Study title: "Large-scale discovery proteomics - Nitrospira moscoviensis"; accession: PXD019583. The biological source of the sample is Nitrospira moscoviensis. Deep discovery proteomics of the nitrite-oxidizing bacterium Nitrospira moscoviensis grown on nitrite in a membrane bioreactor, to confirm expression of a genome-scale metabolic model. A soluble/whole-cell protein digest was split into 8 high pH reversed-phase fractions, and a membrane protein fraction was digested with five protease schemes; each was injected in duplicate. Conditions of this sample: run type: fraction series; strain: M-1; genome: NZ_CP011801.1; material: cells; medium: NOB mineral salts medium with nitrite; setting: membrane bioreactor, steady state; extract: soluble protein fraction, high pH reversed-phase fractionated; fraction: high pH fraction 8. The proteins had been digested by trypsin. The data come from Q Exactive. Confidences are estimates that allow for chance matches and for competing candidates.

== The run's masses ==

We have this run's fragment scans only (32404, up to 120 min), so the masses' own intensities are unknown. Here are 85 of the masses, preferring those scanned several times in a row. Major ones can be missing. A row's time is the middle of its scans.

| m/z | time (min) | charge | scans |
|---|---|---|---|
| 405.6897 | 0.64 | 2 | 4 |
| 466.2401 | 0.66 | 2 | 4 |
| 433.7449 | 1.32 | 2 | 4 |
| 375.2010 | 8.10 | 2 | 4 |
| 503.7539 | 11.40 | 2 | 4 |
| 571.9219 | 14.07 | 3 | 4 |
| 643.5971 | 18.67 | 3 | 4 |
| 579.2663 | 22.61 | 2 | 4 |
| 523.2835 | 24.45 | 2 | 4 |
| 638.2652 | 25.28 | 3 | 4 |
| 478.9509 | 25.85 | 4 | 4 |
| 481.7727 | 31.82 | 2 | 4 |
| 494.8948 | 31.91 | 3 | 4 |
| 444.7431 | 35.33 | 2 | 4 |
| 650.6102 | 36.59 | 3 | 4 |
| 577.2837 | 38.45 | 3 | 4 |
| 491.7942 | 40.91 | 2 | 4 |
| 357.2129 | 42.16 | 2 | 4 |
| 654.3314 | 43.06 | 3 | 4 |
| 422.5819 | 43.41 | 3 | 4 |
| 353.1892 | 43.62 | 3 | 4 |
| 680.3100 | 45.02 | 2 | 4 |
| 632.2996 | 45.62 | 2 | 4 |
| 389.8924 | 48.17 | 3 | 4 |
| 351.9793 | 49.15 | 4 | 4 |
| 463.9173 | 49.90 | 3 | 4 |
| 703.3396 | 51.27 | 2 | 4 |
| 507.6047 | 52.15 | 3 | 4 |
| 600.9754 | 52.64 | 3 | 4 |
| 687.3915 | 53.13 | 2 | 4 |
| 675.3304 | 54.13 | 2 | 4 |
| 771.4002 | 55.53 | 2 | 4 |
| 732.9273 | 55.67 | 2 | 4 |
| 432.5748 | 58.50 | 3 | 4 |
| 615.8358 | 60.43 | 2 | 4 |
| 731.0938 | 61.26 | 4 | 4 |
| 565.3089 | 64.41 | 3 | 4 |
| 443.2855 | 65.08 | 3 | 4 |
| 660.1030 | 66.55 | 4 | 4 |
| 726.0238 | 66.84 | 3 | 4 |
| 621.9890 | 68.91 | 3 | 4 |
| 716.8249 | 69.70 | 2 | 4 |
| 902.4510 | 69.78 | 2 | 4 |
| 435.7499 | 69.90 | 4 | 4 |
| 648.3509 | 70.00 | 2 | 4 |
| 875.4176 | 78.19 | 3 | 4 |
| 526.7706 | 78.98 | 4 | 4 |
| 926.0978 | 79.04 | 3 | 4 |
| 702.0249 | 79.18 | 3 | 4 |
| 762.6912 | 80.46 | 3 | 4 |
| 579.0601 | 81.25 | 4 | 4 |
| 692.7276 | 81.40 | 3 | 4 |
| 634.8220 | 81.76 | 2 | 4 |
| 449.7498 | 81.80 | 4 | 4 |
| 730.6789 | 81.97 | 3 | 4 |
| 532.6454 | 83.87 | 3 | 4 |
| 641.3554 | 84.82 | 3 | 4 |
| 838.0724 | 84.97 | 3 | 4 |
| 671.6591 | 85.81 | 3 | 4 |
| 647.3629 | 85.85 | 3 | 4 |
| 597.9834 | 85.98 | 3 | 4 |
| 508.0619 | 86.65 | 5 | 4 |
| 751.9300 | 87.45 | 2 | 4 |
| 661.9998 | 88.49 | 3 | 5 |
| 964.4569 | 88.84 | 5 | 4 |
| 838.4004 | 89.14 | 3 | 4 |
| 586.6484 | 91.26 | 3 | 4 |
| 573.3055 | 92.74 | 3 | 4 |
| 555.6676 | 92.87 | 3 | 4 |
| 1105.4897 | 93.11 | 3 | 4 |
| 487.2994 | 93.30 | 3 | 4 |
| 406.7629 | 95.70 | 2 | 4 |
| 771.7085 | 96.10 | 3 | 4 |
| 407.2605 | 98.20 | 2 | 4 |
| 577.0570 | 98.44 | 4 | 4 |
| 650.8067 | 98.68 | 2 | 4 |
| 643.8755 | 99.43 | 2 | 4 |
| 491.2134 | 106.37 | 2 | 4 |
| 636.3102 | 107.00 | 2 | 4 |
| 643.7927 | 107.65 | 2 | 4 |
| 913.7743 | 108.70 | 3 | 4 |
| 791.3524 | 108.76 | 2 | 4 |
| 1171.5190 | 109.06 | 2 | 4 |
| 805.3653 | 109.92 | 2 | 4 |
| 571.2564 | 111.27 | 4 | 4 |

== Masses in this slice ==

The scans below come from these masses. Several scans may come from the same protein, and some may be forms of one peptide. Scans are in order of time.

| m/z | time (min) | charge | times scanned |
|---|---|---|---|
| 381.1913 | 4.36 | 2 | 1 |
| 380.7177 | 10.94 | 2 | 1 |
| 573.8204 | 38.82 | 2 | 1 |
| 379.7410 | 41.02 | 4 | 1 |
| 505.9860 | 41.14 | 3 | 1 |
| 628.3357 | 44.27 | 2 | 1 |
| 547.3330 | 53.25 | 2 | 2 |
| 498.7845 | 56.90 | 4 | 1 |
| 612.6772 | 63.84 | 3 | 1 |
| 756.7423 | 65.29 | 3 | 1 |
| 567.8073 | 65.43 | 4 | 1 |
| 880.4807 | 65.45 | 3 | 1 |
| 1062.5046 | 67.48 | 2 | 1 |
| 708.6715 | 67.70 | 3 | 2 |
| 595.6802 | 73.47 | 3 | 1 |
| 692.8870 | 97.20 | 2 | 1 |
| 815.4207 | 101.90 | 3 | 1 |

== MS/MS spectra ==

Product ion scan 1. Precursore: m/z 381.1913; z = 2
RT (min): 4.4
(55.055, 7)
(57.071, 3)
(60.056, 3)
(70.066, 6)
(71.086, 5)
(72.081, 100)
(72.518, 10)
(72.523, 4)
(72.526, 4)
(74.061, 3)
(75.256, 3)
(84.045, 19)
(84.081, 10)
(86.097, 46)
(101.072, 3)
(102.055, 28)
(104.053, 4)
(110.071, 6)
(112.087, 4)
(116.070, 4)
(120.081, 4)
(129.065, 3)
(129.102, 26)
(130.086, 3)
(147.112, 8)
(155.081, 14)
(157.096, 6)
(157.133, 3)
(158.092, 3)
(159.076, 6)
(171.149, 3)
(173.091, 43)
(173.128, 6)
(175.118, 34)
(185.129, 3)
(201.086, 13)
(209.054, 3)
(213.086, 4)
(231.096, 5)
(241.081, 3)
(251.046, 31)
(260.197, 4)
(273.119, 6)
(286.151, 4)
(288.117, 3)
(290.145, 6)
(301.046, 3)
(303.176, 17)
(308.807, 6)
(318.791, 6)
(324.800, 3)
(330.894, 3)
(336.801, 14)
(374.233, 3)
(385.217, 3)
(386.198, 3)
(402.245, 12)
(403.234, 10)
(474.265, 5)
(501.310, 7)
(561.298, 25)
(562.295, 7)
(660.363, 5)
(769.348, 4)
Interpretation: AESALDR, probability 0.99
Annotated peaks: 175.118 -> y1, 290.145 -> y2, 474.265 -> y4, 561.298 -> y5, 201.086 -> b2, 288.117 -> b3, 158.092 -> y1-NH3, 273.119 -> y2-NH3, 385.217 -> y3-H2O, 386.198 -> y3-NH3, 173.091 -> a2, 84.045 -> Imm-E-H2O, 86.097 -> Imm-L/I, 102.055 -> Imm-E, 112.087 -> Imm-R-NH3

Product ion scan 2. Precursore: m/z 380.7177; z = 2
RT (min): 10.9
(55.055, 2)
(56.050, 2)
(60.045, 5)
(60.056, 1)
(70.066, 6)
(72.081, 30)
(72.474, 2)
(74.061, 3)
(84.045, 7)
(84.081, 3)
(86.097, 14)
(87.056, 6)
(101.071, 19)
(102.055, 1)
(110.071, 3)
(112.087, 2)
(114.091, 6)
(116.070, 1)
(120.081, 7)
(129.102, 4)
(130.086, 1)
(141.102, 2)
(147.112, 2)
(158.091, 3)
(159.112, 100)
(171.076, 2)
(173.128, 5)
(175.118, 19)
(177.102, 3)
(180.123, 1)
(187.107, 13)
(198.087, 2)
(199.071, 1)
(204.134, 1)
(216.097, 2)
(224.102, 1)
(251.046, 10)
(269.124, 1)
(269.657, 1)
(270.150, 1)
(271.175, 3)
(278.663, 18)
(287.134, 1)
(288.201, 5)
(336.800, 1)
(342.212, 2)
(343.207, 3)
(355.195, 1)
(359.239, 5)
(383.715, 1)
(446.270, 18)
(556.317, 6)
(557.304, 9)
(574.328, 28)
Interpretation: SVQSALR, probability 0.99
Annotated peaks: 175.118 -> y1, 288.201 -> y2, 359.239 -> y3, 446.270 -> y4, 574.328 -> y5, 187.107 -> b2, 158.091 -> y1-NH3, 271.175 -> y2-NH3, 342.212 -> y3-NH3, 556.317 -> y5-H2O, 557.304 -> y5-NH3, 278.663 -> y5-H2O(2+), 60.045 -> a1, 159.112 -> a2, 198.087 -> QS-H2O internal, 216.097 -> QS internal, 269.124 -> QSA-H2O internal, 287.134 -> QSA internal, 72.081 -> Imm-V, 84.045 -> Imm-Q-NH3, 86.097 -> Imm-L/I, 101.071 -> Imm-Q, 112.087 -> Imm-R-NH3

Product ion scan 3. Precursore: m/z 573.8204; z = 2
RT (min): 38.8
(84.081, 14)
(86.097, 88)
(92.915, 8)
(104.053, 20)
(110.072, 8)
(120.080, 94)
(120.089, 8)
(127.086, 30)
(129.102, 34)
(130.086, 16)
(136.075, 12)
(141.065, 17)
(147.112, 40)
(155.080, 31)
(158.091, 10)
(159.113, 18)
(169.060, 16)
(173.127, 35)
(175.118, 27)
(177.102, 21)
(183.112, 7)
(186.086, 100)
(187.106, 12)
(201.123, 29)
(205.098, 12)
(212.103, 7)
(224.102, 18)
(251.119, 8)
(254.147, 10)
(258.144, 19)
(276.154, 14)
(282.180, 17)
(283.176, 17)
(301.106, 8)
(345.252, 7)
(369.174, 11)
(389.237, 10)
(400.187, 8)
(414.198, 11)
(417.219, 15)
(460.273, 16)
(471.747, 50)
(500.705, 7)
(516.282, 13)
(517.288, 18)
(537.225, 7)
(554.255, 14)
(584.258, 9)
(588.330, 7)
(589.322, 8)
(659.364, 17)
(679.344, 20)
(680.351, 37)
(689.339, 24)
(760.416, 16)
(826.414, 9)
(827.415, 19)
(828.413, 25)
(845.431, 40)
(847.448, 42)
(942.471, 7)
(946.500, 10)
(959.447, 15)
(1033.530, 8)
Interpretation: LSVSTAQDVVK, probability 0.99
Annotated peaks: 147.112 -> y1, 345.252 -> y3, 460.273 -> y4, 588.330 -> y5, 659.364 -> y6, 760.416 -> y7, 847.448 -> y8, 201.123 -> b2, 129.102 -> y1-H2O, 130.086 -> y1-NH3, 183.112 -> b2-H2O, 282.180 -> b3-H2O, 173.127 -> a2, 414.198 -> AQDV internal, 84.081 -> Imm-K-NH3, 86.097 -> Imm-L/I

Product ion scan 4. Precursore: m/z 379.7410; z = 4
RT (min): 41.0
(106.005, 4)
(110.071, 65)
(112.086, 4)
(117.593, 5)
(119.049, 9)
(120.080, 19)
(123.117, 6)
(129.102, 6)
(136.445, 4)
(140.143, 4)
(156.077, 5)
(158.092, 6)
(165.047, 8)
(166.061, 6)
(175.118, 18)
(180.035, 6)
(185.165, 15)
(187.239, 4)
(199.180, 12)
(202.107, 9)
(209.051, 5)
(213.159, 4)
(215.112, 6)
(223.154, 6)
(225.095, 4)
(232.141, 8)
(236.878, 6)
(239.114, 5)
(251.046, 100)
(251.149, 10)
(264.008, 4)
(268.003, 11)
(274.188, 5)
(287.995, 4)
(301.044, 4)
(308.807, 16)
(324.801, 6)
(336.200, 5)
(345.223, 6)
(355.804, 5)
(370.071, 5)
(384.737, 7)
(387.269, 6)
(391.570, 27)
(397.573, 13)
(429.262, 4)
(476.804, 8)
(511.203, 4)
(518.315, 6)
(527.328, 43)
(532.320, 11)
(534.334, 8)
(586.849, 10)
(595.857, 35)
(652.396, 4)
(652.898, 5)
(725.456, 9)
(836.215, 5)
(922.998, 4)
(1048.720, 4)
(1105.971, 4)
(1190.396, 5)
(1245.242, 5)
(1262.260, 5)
Interpretation: VIIHTARPGIIIGR, probability 0.99
Annotated peaks: 175.118 -> y1, 232.141 -> y2, 345.223 -> y3, 725.456 -> y7, 476.804 -> y9(2+), 527.328 -> y10(2+), 595.857 -> y11(2+), 397.573 -> y11(3+), 652.396 -> y12(2+), 213.159 -> b2, 158.092 -> y1-NH3, 215.112 -> y2-NH3, 586.849 -> y11-H2O(2+), 185.165 -> a2, 110.071 -> Imm-H, 112.086 -> Imm-R-NH3, 652.898 -> y12(2+)+i

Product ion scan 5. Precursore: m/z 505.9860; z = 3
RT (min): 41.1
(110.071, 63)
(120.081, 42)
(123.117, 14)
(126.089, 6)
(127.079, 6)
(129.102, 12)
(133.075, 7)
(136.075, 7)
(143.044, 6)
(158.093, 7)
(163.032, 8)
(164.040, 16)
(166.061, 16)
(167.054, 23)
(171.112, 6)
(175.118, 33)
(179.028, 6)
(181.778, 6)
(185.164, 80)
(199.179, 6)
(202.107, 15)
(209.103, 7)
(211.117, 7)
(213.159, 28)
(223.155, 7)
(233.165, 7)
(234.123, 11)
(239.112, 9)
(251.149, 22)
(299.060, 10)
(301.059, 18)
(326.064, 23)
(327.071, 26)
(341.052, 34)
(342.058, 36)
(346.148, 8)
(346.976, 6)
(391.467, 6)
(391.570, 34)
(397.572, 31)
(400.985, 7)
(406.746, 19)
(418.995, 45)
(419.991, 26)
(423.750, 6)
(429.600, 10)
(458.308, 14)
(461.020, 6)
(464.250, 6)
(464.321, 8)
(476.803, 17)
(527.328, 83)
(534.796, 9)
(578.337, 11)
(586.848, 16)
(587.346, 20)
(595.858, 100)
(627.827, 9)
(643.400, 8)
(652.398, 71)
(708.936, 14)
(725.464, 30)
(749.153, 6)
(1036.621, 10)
The same neutral mass as scan 4, at another charge and at about the same time. Recurring here: scan 4's b2, y1, y7, y9(2+), y10(2+), y11(2+), y11(3+) and y12(2+).
Interpretation: VIIHTARPGIIIGR, probability 0.99
Annotated peaks: 175.118 -> y1, 458.308 -> y4, 725.464 -> y7, 476.803 -> y9(2+), 527.328 -> y10(2+), 595.858 -> y11(2+), 397.572 -> y11(3+), 652.398 -> y12(2+), 708.936 -> y13(2+), 213.159 -> b2, 158.093 -> y1-NH3, 1036.621 -> y10-NH3, 586.848 -> y11-H2O(2+), 587.346 -> y11-NH3(2+), 643.400 -> y12-H2O(2+), 185.164 -> a2, 171.112 -> GI internal, 211.117 -> HT-CO internal, 223.155 -> IH-CO internal, 239.112 -> HT internal, 251.149 -> IH internal, 110.071 -> Imm-H

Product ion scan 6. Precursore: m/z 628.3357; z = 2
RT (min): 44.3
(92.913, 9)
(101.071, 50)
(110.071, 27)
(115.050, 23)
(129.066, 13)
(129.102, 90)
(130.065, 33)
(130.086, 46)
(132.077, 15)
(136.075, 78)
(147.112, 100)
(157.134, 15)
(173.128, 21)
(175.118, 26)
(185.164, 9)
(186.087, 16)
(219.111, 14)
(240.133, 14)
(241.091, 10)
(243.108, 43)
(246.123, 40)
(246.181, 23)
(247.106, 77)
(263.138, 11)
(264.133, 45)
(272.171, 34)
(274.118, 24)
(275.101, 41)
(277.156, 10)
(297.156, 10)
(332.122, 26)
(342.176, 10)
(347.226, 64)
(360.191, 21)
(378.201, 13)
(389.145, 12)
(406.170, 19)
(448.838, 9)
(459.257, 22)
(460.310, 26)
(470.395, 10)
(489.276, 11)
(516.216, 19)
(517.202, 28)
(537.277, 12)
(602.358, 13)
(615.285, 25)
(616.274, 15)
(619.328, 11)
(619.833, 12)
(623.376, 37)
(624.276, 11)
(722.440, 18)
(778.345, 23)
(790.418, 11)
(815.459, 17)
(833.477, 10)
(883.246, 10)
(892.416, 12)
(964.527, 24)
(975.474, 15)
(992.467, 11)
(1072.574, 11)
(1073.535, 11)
Interpretation: QYGGQVYITVK, probability 0.99
Annotated peaks: 147.112 -> y1, 246.181 -> y2, 347.226 -> y3, 460.310 -> y4, 623.376 -> y5, 722.440 -> y6, 406.170 -> b4, 129.102 -> y1-H2O, 130.086 -> y1-NH3, 833.477 -> y7-NH3, 274.118 -> b2-H2O, 275.101 -> b2-NH3, 332.122 -> b3-NH3, 389.145 -> b4-NH3, 516.216 -> b5-H2O, 517.202 -> b5-NH3, 615.285 -> b6-H2O, 616.274 -> b6-NH3, 778.345 -> b7-H2O, 892.416 -> b8-NH3, 992.467 -> b9-H2O, 101.071 -> a1, 264.133 -> a2, 619.328 -> precursor-H2O(2+), 115.050 -> GG internal, 186.087 -> GQ internal, 243.108 -> GGQ internal, 263.138 -> VY internal, 277.156 -> YI internal, 342.176 -> GGQV internal, 360.191 -> YIT-H2O internal, 378.201 -> YIT internal, 136.075 -> Imm-Y, 619.833 -> precursor-H2O(2+)+i

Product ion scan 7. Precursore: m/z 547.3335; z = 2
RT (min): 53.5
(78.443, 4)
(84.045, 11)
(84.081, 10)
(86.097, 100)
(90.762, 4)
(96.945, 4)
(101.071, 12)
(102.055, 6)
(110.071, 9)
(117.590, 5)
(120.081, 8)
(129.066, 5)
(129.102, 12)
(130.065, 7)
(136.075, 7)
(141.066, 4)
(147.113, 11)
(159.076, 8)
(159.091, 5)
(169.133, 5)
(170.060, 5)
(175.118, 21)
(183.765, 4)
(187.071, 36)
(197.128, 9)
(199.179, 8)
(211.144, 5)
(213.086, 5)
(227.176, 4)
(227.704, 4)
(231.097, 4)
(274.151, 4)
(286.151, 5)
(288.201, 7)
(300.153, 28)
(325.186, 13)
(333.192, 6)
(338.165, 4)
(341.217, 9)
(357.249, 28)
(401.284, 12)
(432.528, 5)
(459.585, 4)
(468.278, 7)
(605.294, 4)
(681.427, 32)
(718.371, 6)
Interpretation: GELLPVQPLK, probability 0.98
Annotated peaks: 147.113 -> y1, 357.249 -> y3, 681.427 -> y6, 341.217 -> y6(2+), 187.071 -> b2, 300.153 -> b3, 129.102 -> y1-H2O, 468.278 -> y4-NH3, 159.076 -> a2, 169.133 -> PV-CO internal, 197.128 -> PV internal, 199.179 -> LL-CO internal, 211.144 -> LP internal, 227.176 -> LL internal, 325.186 -> PVQ internal, 84.045 -> Imm-E-H2O, 84.081 -> Imm-K-NH3, 86.097 -> Imm-L/I, 101.071 -> Imm-Q, 102.055 -> Imm-E

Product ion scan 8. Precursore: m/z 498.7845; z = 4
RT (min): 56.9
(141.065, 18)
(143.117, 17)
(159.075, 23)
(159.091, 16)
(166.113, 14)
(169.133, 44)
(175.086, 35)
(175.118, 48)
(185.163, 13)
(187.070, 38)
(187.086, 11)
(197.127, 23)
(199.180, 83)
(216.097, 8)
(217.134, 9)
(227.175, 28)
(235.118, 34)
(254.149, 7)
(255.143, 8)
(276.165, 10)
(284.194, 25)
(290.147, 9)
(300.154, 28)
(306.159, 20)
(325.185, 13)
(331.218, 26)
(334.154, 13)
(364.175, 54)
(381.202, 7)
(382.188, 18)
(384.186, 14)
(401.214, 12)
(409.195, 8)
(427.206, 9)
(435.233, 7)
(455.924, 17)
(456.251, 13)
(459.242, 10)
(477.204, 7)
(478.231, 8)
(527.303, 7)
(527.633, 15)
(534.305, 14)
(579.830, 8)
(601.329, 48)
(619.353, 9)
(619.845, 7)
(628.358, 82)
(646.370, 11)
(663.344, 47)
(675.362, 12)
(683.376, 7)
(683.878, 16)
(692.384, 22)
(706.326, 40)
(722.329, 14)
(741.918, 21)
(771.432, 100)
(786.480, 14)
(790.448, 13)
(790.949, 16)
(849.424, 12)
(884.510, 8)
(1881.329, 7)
Against scan 7, the neutral mass is about 898.46 Da heavier. The peaks in common include that scan's b2 and b3. Moved by the same mass, divided by the ion's charge: scan 7's y6(2+) to 790.448 (y14(2+) here).
Interpretation: GELLPVQPLKAESALDRR, probability 0.99
Annotated peaks: 175.118 -> y1, 331.218 -> y2, 166.113 -> y2(2+), 459.242 -> y8(2+), 579.830 -> y10(2+), 628.358 -> y11(2+), 692.384 -> y12(2+), 741.918 -> y13(2+), 790.448 -> y14(2+), 527.303 -> y14(3+), 187.070 -> b2, 300.154 -> b3, 619.353 -> y11-H2O(2+), 619.845 -> y11-NH3(2+), 683.376 -> y12-H2O(2+), 683.878 -> y12-NH3(2+), 159.075 -> a2, 325.185 -> PVQ internal, 456.251 -> ALDR internal, 790.949 -> y14(2+)+i
Another precursor seems to contribute: LLGITVPER/2 at m/z 499.30, with 227.175 -> b2, 284.194 -> b3, 401.214 -> y3, 601.329 -> y5, 771.432 -> y7, 884.510 -> y8

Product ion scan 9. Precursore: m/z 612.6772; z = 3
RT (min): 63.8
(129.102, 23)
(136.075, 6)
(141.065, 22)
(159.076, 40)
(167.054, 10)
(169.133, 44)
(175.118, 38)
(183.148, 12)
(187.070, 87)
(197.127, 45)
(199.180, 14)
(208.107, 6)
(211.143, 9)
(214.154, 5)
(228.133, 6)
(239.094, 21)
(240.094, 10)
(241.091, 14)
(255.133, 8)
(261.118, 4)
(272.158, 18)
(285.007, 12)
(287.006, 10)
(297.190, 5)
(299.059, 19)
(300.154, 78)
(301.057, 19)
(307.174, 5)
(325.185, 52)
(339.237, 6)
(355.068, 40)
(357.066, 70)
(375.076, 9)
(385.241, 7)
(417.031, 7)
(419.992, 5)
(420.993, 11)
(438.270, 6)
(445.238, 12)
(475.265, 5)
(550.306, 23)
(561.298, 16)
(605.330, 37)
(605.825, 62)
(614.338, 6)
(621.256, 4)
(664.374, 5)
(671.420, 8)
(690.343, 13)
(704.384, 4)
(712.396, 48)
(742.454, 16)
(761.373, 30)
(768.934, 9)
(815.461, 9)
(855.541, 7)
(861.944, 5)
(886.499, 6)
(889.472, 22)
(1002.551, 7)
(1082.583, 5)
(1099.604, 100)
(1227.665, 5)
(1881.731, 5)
Against scan 8, this peptide measures about 156.10 Da lighter. The peaks in common include scan 8's b2, b3 and y1. Moved by the same mass, divided by the ion's charge: scan 8's y11(2+) to 550.306 (y10(2+) here), y12(2+) to 614.338 (y11(2+) here), y14(2+) to 712.396 (y13(2+) here).
Interpretation: GELLPVQPLKAESALDR, probability 0.99
Annotated peaks: 175.118 -> y1, 561.298 -> y5, 690.343 -> y6, 761.373 -> y7, 889.472 -> y8, 445.238 -> y8(2+), 1002.551 -> y9, 1099.604 -> y10, 550.306 -> y10(2+), 1227.665 -> y11, 614.338 -> y11(2+), 712.396 -> y13(2+), 768.934 -> y14(2+), 187.070 -> b2, 300.154 -> b3, 1082.583 -> y10-NH3, 605.330 -> y11-H2O(2+), 605.825 -> y11-NH3(2+), 159.076 -> a2, 272.158 -> a3, 169.133 -> PV-CO internal, 183.148 -> LP-CO internal, 197.127 -> PV internal, 211.143 -> LP internal, 228.133 -> VQ internal, 325.185 -> PVQ internal, 339.237 -> PLK internal, 438.270 -> LPVQ internal

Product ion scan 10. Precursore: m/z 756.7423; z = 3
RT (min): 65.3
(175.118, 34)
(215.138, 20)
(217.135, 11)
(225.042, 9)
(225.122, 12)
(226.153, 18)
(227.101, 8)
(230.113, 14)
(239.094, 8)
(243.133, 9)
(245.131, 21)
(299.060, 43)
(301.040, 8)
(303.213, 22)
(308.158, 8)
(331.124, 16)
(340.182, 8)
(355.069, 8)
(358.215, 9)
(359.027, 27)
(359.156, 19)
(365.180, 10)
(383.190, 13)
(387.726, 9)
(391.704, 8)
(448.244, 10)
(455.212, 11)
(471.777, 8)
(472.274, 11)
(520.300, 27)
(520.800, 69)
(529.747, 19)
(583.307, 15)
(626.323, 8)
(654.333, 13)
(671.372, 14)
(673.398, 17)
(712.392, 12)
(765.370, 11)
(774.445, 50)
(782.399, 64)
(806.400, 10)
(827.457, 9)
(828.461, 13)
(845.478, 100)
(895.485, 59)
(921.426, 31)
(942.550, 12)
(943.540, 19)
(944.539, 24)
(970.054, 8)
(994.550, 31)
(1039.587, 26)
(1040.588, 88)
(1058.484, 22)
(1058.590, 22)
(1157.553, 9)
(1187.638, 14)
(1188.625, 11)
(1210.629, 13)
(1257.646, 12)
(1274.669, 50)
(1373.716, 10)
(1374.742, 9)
Interpretation: KPELDAQLVSENVATQLEKR, probability 0.99
Annotated peaks: 175.118 -> y1, 303.213 -> y2, 673.398 -> y5, 774.445 -> y6, 387.726 -> y6(2+), 845.478 -> y7, 944.539 -> y8, 1058.590 -> y9, 1187.638 -> y10, 1274.669 -> y11, 1373.716 -> y12, 226.153 -> b2, 583.307 -> b5, 654.333 -> b6, 782.399 -> b7, 391.704 -> b7(2+), 895.485 -> b8, 448.244 -> b8(2+), 994.550 -> b9, 1210.629 -> b11, 828.461 -> y7-NH3, 1040.588 -> y9-H2O, 520.800 -> y9-H2O(2+), 1257.646 -> y11-NH3, 765.370 -> b7-NH3, 383.190 -> b7-NH3(2+), 215.138 -> EL-CO internal, 225.122 -> EL-H2O internal, 227.101 -> PE internal, 230.113 -> TQ internal, 243.133 -> EL internal, 331.124 -> SEN internal, 455.212 -> PELD internal

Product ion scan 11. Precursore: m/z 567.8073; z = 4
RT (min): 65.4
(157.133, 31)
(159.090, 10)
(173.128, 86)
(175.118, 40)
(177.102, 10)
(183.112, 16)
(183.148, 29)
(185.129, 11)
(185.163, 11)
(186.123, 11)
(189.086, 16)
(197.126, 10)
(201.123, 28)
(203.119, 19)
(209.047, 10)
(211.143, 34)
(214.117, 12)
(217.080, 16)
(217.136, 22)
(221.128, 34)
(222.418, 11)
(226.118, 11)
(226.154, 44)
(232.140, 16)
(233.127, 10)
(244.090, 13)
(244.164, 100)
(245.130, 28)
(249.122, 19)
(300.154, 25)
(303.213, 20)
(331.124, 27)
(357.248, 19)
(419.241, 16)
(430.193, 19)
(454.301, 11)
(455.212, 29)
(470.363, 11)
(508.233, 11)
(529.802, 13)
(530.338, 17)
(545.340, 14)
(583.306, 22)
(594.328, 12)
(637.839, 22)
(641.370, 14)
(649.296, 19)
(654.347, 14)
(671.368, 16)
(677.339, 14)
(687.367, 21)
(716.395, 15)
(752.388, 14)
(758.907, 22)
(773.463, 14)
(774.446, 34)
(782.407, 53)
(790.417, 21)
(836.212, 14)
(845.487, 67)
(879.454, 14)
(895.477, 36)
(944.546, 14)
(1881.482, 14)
The same neutral mass as scan 10, in a different charge state and at about the same time. Shared peaks include that scan's b6, b7, b8, y1, y2, y6, y7 and y8.
Interpretation: KPELDAQLVSENVATQLEKR, probability 0.99
Annotated peaks: 175.118 -> y1, 303.213 -> y2, 545.340 -> y4, 774.446 -> y6, 845.487 -> y7, 944.546 -> y8, 529.802 -> y9(2+), 594.328 -> y10(2+), 637.839 -> y11(2+), 687.367 -> y12(2+), 226.154 -> b2, 583.306 -> b5, 654.347 -> b6, 782.407 -> b7, 895.477 -> b8, 300.154 -> LDA internal, 331.124 -> SEN internal, 430.193 -> VSEN internal, 455.212 -> PELD internal

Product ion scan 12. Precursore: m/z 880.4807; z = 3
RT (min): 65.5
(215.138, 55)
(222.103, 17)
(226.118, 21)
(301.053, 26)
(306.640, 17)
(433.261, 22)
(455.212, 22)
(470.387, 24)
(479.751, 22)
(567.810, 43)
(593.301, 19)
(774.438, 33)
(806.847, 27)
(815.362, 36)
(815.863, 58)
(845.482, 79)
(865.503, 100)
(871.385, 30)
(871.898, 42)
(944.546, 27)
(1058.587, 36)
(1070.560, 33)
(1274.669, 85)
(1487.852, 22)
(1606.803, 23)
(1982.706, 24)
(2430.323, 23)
Interpretation: EIKKPELDAQLVSENVATQLEKR with an M+1 precursor, probability 0.90
Annotated peaks: 774.438 -> y6, 845.482 -> y7, 944.546 -> y8, 1058.587 -> y9, 1274.669 -> y11, 1070.560 -> y19(2+), 567.810 -> b10-H2O(2+), 215.138 -> a2, 455.212 -> PELD internal

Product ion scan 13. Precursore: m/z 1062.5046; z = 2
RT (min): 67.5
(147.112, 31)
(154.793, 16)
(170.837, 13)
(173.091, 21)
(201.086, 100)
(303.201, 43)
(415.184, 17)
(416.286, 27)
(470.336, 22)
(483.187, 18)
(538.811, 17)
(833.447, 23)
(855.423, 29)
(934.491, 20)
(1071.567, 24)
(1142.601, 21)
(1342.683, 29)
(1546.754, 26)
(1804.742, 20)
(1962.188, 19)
Interpretation: AEVDYGFAEAHTTMGQIGVK, probability 0.99
Annotated peaks: 147.112 -> y1, 303.201 -> y3, 416.286 -> y4, 833.447 -> y8, 934.491 -> y9, 1071.567 -> y10, 1142.601 -> y11, 1342.683 -> y13, 1546.754 -> y15, 855.423 -> y16(2+), 201.086 -> b2, 415.184 -> b4, 173.091 -> a2, 483.187 -> DYGF internal

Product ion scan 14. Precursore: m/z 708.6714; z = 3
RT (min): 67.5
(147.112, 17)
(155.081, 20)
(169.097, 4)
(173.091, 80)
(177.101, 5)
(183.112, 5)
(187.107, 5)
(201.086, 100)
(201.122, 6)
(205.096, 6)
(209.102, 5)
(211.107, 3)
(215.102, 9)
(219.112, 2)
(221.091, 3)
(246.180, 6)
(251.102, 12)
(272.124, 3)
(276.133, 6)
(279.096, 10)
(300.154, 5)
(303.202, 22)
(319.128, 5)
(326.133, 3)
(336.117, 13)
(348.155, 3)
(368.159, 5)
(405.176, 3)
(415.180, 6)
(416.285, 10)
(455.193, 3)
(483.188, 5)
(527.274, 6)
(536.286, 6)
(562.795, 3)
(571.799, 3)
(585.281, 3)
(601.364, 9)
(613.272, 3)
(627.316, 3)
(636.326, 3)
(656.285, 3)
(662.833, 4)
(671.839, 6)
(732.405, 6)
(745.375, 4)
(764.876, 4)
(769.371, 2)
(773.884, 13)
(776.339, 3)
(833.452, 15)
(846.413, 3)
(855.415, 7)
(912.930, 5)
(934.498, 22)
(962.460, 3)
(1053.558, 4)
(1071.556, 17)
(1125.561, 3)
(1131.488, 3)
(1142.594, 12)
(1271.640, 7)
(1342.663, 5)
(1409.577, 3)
The same neutral mass as scan 13, in a different charge state and at about the same time. Recurring here: that scan's y3, y4, y8, y9, y10, y11, y13 and y16(2+).
Interpretation: AEVDYGFAEAHTTMGQIGVK, probability 0.99
Annotated peaks: 147.112 -> y1, 246.180 -> y2, 303.202 -> y3, 416.285 -> y4, 601.364 -> y6, 732.405 -> y7, 833.452 -> y8, 934.498 -> y9, 1071.556 -> y10, 536.286 -> y10(2+), 1142.594 -> y11, 571.799 -> y11(2+), 1271.640 -> y12, 636.326 -> y12(2+), 1342.663 -> y13, 671.839 -> y13(2+), 745.375 -> y14(2+), 773.884 -> y15(2+), 855.415 -> y16(2+), 912.930 -> y17(2+), 962.460 -> y18(2+), 201.086 -> b2, 300.154 -> b3, 415.180 -> b4, 527.274 -> y10-H2O(2+), 1125.561 -> y11-NH3, 562.795 -> y11-H2O(2+), 627.316 -> y12-H2O(2+), 662.833 -> y13-H2O(2+), 764.876 -> y15-H2O(2+), 846.413 -> y16-H2O(2+), 173.091 -> a2, 177.101 -> GF-CO internal, 187.107 -> VD-CO internal, 205.096 -> GF internal, 209.102 -> AH internal, 215.102 -> VD internal, 219.112 -> FA internal, 221.091 -> YG internal, 251.102 -> DY-CO internal, 272.124 -> AEA internal, 276.133 -> GFA internal, 279.096 -> DY internal, 336.117 -> DYG internal, 348.155 -> FAE internal, 368.159 -> YGF internal, 405.176 -> GFAE internal, 483.188 -> DYGF internal

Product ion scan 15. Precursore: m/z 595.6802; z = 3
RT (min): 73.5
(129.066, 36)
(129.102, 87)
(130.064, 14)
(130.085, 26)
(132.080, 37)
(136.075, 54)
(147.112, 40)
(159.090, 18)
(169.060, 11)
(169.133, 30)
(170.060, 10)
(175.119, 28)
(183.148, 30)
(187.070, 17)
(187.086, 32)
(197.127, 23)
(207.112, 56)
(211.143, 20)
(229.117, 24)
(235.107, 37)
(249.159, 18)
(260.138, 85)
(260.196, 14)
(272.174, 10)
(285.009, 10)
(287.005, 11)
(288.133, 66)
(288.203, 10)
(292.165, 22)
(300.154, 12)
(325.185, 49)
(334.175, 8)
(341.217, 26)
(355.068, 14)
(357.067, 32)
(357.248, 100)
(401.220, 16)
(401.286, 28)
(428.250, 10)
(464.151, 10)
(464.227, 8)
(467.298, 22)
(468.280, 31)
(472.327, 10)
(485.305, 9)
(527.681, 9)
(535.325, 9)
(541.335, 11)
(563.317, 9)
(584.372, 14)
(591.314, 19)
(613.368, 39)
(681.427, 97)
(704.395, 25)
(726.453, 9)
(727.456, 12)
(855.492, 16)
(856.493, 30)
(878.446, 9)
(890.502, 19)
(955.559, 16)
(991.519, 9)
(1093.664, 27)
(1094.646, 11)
Relative to scan 7, the neutral mass is about 691.37 Da heavier. Shared peaks include that scan's y1, y3, y6 and y6(2+). Moved by the same mass: scan 7's b2 to 878.446 (b7 here), b3 to 991.519 (b8 here).
Interpretation: TWIYKGELLPVQPLK, probability 0.99
Annotated peaks: 147.112 -> y1, 260.196 -> y2, 357.248 -> y3, 485.305 -> y4, 584.372 -> y5, 681.427 -> y6, 341.217 -> y6(2+), 1093.664 -> y10, 288.133 -> b2, 401.220 -> b3, 878.446 -> b7, 991.519 -> b8, 129.102 -> y1-H2O, 130.085 -> y1-NH3, 467.298 -> y4-H2O, 468.280 -> y4-NH3, 260.138 -> a2, 300.154 -> GEL internal, 325.185 -> PVQ internal, 428.250 -> KGEL internal, 535.325 -> PVQPL internal, 136.075 -> Imm-Y, 159.090 -> Imm-W
Another precursor seems to contribute: AYVEIPDIIR/2 at m/z 594.83, with 175.119 -> y1, 235.107 -> b2, 288.203 -> y2, 334.175 -> b3, 401.286 -> y3, 613.368 -> y5, 726.453 -> y6, 855.492 -> y7

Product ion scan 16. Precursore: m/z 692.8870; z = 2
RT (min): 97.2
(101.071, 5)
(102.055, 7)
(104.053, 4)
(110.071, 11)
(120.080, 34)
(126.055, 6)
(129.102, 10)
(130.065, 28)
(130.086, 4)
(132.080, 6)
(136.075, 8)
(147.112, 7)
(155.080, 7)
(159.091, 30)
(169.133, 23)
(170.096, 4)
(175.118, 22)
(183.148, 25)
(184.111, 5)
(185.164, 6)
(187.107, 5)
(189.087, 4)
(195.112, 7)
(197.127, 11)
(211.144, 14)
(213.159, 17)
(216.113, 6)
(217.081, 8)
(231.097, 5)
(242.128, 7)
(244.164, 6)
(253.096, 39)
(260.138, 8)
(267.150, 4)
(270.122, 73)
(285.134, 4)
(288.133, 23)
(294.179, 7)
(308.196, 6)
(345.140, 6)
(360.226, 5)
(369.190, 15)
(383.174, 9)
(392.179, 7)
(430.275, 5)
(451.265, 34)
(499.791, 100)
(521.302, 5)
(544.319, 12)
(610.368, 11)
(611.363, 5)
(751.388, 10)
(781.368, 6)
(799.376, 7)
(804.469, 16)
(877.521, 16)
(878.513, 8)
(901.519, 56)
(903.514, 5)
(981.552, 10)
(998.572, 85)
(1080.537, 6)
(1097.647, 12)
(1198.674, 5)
Interpretation: WTVPPIFNALAR, probability 0.99
Annotated peaks: 175.118 -> y1, 430.275 -> y4, 544.319 -> y5, 804.469 -> y7, 901.519 -> y8, 451.265 -> y8(2+), 998.572 -> y9, 499.791 -> y9(2+), 1097.647 -> y10, 288.133 -> b2, 981.552 -> y9-NH3, 270.122 -> b2-H2O, 369.190 -> b3-H2O, 260.138 -> a2, 169.133 -> VP-CO internal, 183.148 -> PI-CO internal, 195.112 -> PP internal, 197.127 -> VP internal, 211.144 -> PI internal, 294.179 -> VPP internal, 308.196 -> PPI internal, 120.080 -> Imm-F, 159.091 -> Imm-W

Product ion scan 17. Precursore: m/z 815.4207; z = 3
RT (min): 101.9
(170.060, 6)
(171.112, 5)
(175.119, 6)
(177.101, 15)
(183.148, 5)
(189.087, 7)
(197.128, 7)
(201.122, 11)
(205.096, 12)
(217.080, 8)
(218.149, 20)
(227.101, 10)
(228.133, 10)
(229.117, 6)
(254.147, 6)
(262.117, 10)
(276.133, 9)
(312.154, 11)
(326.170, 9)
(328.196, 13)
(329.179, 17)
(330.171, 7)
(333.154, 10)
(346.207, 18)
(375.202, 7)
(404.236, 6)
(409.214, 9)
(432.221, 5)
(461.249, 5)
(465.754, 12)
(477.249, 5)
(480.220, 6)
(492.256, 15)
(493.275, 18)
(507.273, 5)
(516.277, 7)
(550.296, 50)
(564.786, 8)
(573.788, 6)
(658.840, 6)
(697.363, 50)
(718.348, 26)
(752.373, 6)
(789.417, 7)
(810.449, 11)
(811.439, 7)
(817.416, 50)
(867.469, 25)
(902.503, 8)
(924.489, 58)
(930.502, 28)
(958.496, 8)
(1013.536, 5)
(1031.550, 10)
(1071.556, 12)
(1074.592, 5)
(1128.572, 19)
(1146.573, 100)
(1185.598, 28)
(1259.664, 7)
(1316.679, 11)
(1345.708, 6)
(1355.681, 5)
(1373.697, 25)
Interpretation: STFRPEVLTDLGGFGGLFGFQAK, probability 0.99
Annotated peaks: 218.149 -> y2, 346.207 -> y3, 493.275 -> y4, 550.296 -> y5, 697.363 -> y6, 810.449 -> y7, 867.469 -> y8, 924.489 -> y9, 1071.556 -> y10, 1128.572 -> y11, 1185.598 -> y12, 189.087 -> b2, 492.256 -> b4, 718.348 -> b6, 817.416 -> b7, 409.214 -> b7(2+), 930.502 -> b8, 465.754 -> b8(2+), 1031.550 -> b9, 516.277 -> b9(2+), 1146.573 -> b10, 573.788 -> b10(2+), 1259.664 -> b11, 1316.679 -> b12, 658.840 -> b12(2+), 1373.697 -> b13, 201.122 -> y2-NH3, 328.196 -> y3-H2O, 329.179 -> y3-NH3, 1013.536 -> b9-H2O, 507.273 -> b9-H2O(2+), 1355.681 -> b13-H2O, 752.373 -> b14-NH3(2+), 789.417 -> a7, 902.503 -> a8, 1345.708 -> a13, 171.112 -> LG internal, 177.101 -> GF-CO internal, 205.096 -> GF internal, 217.080 -> TD internal, 227.101 -> PE internal, 228.133 -> LGG internal, 229.117 -> EV internal, 262.117 -> GGF internal, 276.133 -> FQ internal, 326.170 -> PEV internal, 333.154 -> GFQ internal, 375.202 -> LGGF internal, 480.220 -> FGFQ internal

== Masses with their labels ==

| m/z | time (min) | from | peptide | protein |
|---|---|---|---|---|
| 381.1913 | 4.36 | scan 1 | AESALDR | rpsC |
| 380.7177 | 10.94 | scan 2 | SVQSALR | rpsC |
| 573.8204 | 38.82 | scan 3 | LSVSTAQDVVK | purM |
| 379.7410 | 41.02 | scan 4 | VIIHTARPGIIIGR | rpsC |
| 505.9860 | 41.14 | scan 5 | VIIHTARPGIIIGR | rpsC |
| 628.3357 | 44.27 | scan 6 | QYGGQVYITVK | rpsC |
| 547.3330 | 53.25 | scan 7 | GELLPVQPLK | rpsC |
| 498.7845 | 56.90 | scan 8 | GELLPVQPLKAESALDRR | rpsC |
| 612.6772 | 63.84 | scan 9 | GELLPVQPLKAESALDR | rpsC |
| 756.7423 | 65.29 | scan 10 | KPELDAQLVSENVATQLEKR | rpsC |
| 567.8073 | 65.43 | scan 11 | KPELDAQLVSENVATQLEKR | rpsC |
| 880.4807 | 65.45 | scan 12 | EIKKPELDAQLVSENVATQLEKR with an M+1 precursor | rpsC |
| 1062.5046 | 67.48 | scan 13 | AEVDYGFAEAHTTMGQIGVK | rpsC |
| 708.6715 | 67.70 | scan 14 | AEVDYGFAEAHTTMGQIGVK | rpsC |
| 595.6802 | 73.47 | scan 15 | TWIYKGELLPVQPLK | rpsC |
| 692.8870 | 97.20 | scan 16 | WTVPPIFNALAR | purM |
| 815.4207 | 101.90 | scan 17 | STFRPEVLTDLGGFGGLFGFQAK | purM |

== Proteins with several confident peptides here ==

- Scans 1, 2, 4, 5, 6, 7, 8, 9, 10, 11, 12, 13, 14 and 15: 11 peptides of Small ribosomal subunit protein uS3 (rpsC, A0A0K2G9M2). These scans cover residues 65-78, 93-126, 136-142 and 179-221 of its 223 residues.
- Scans 3, 16 and 17: 3 peptides of Phosphoribosylformylglycinamidine cyclo-ligase (purM, A0A0K2G9D1). These scans cover residues 27-49, 110-120 and 272-283 of its 345 residues.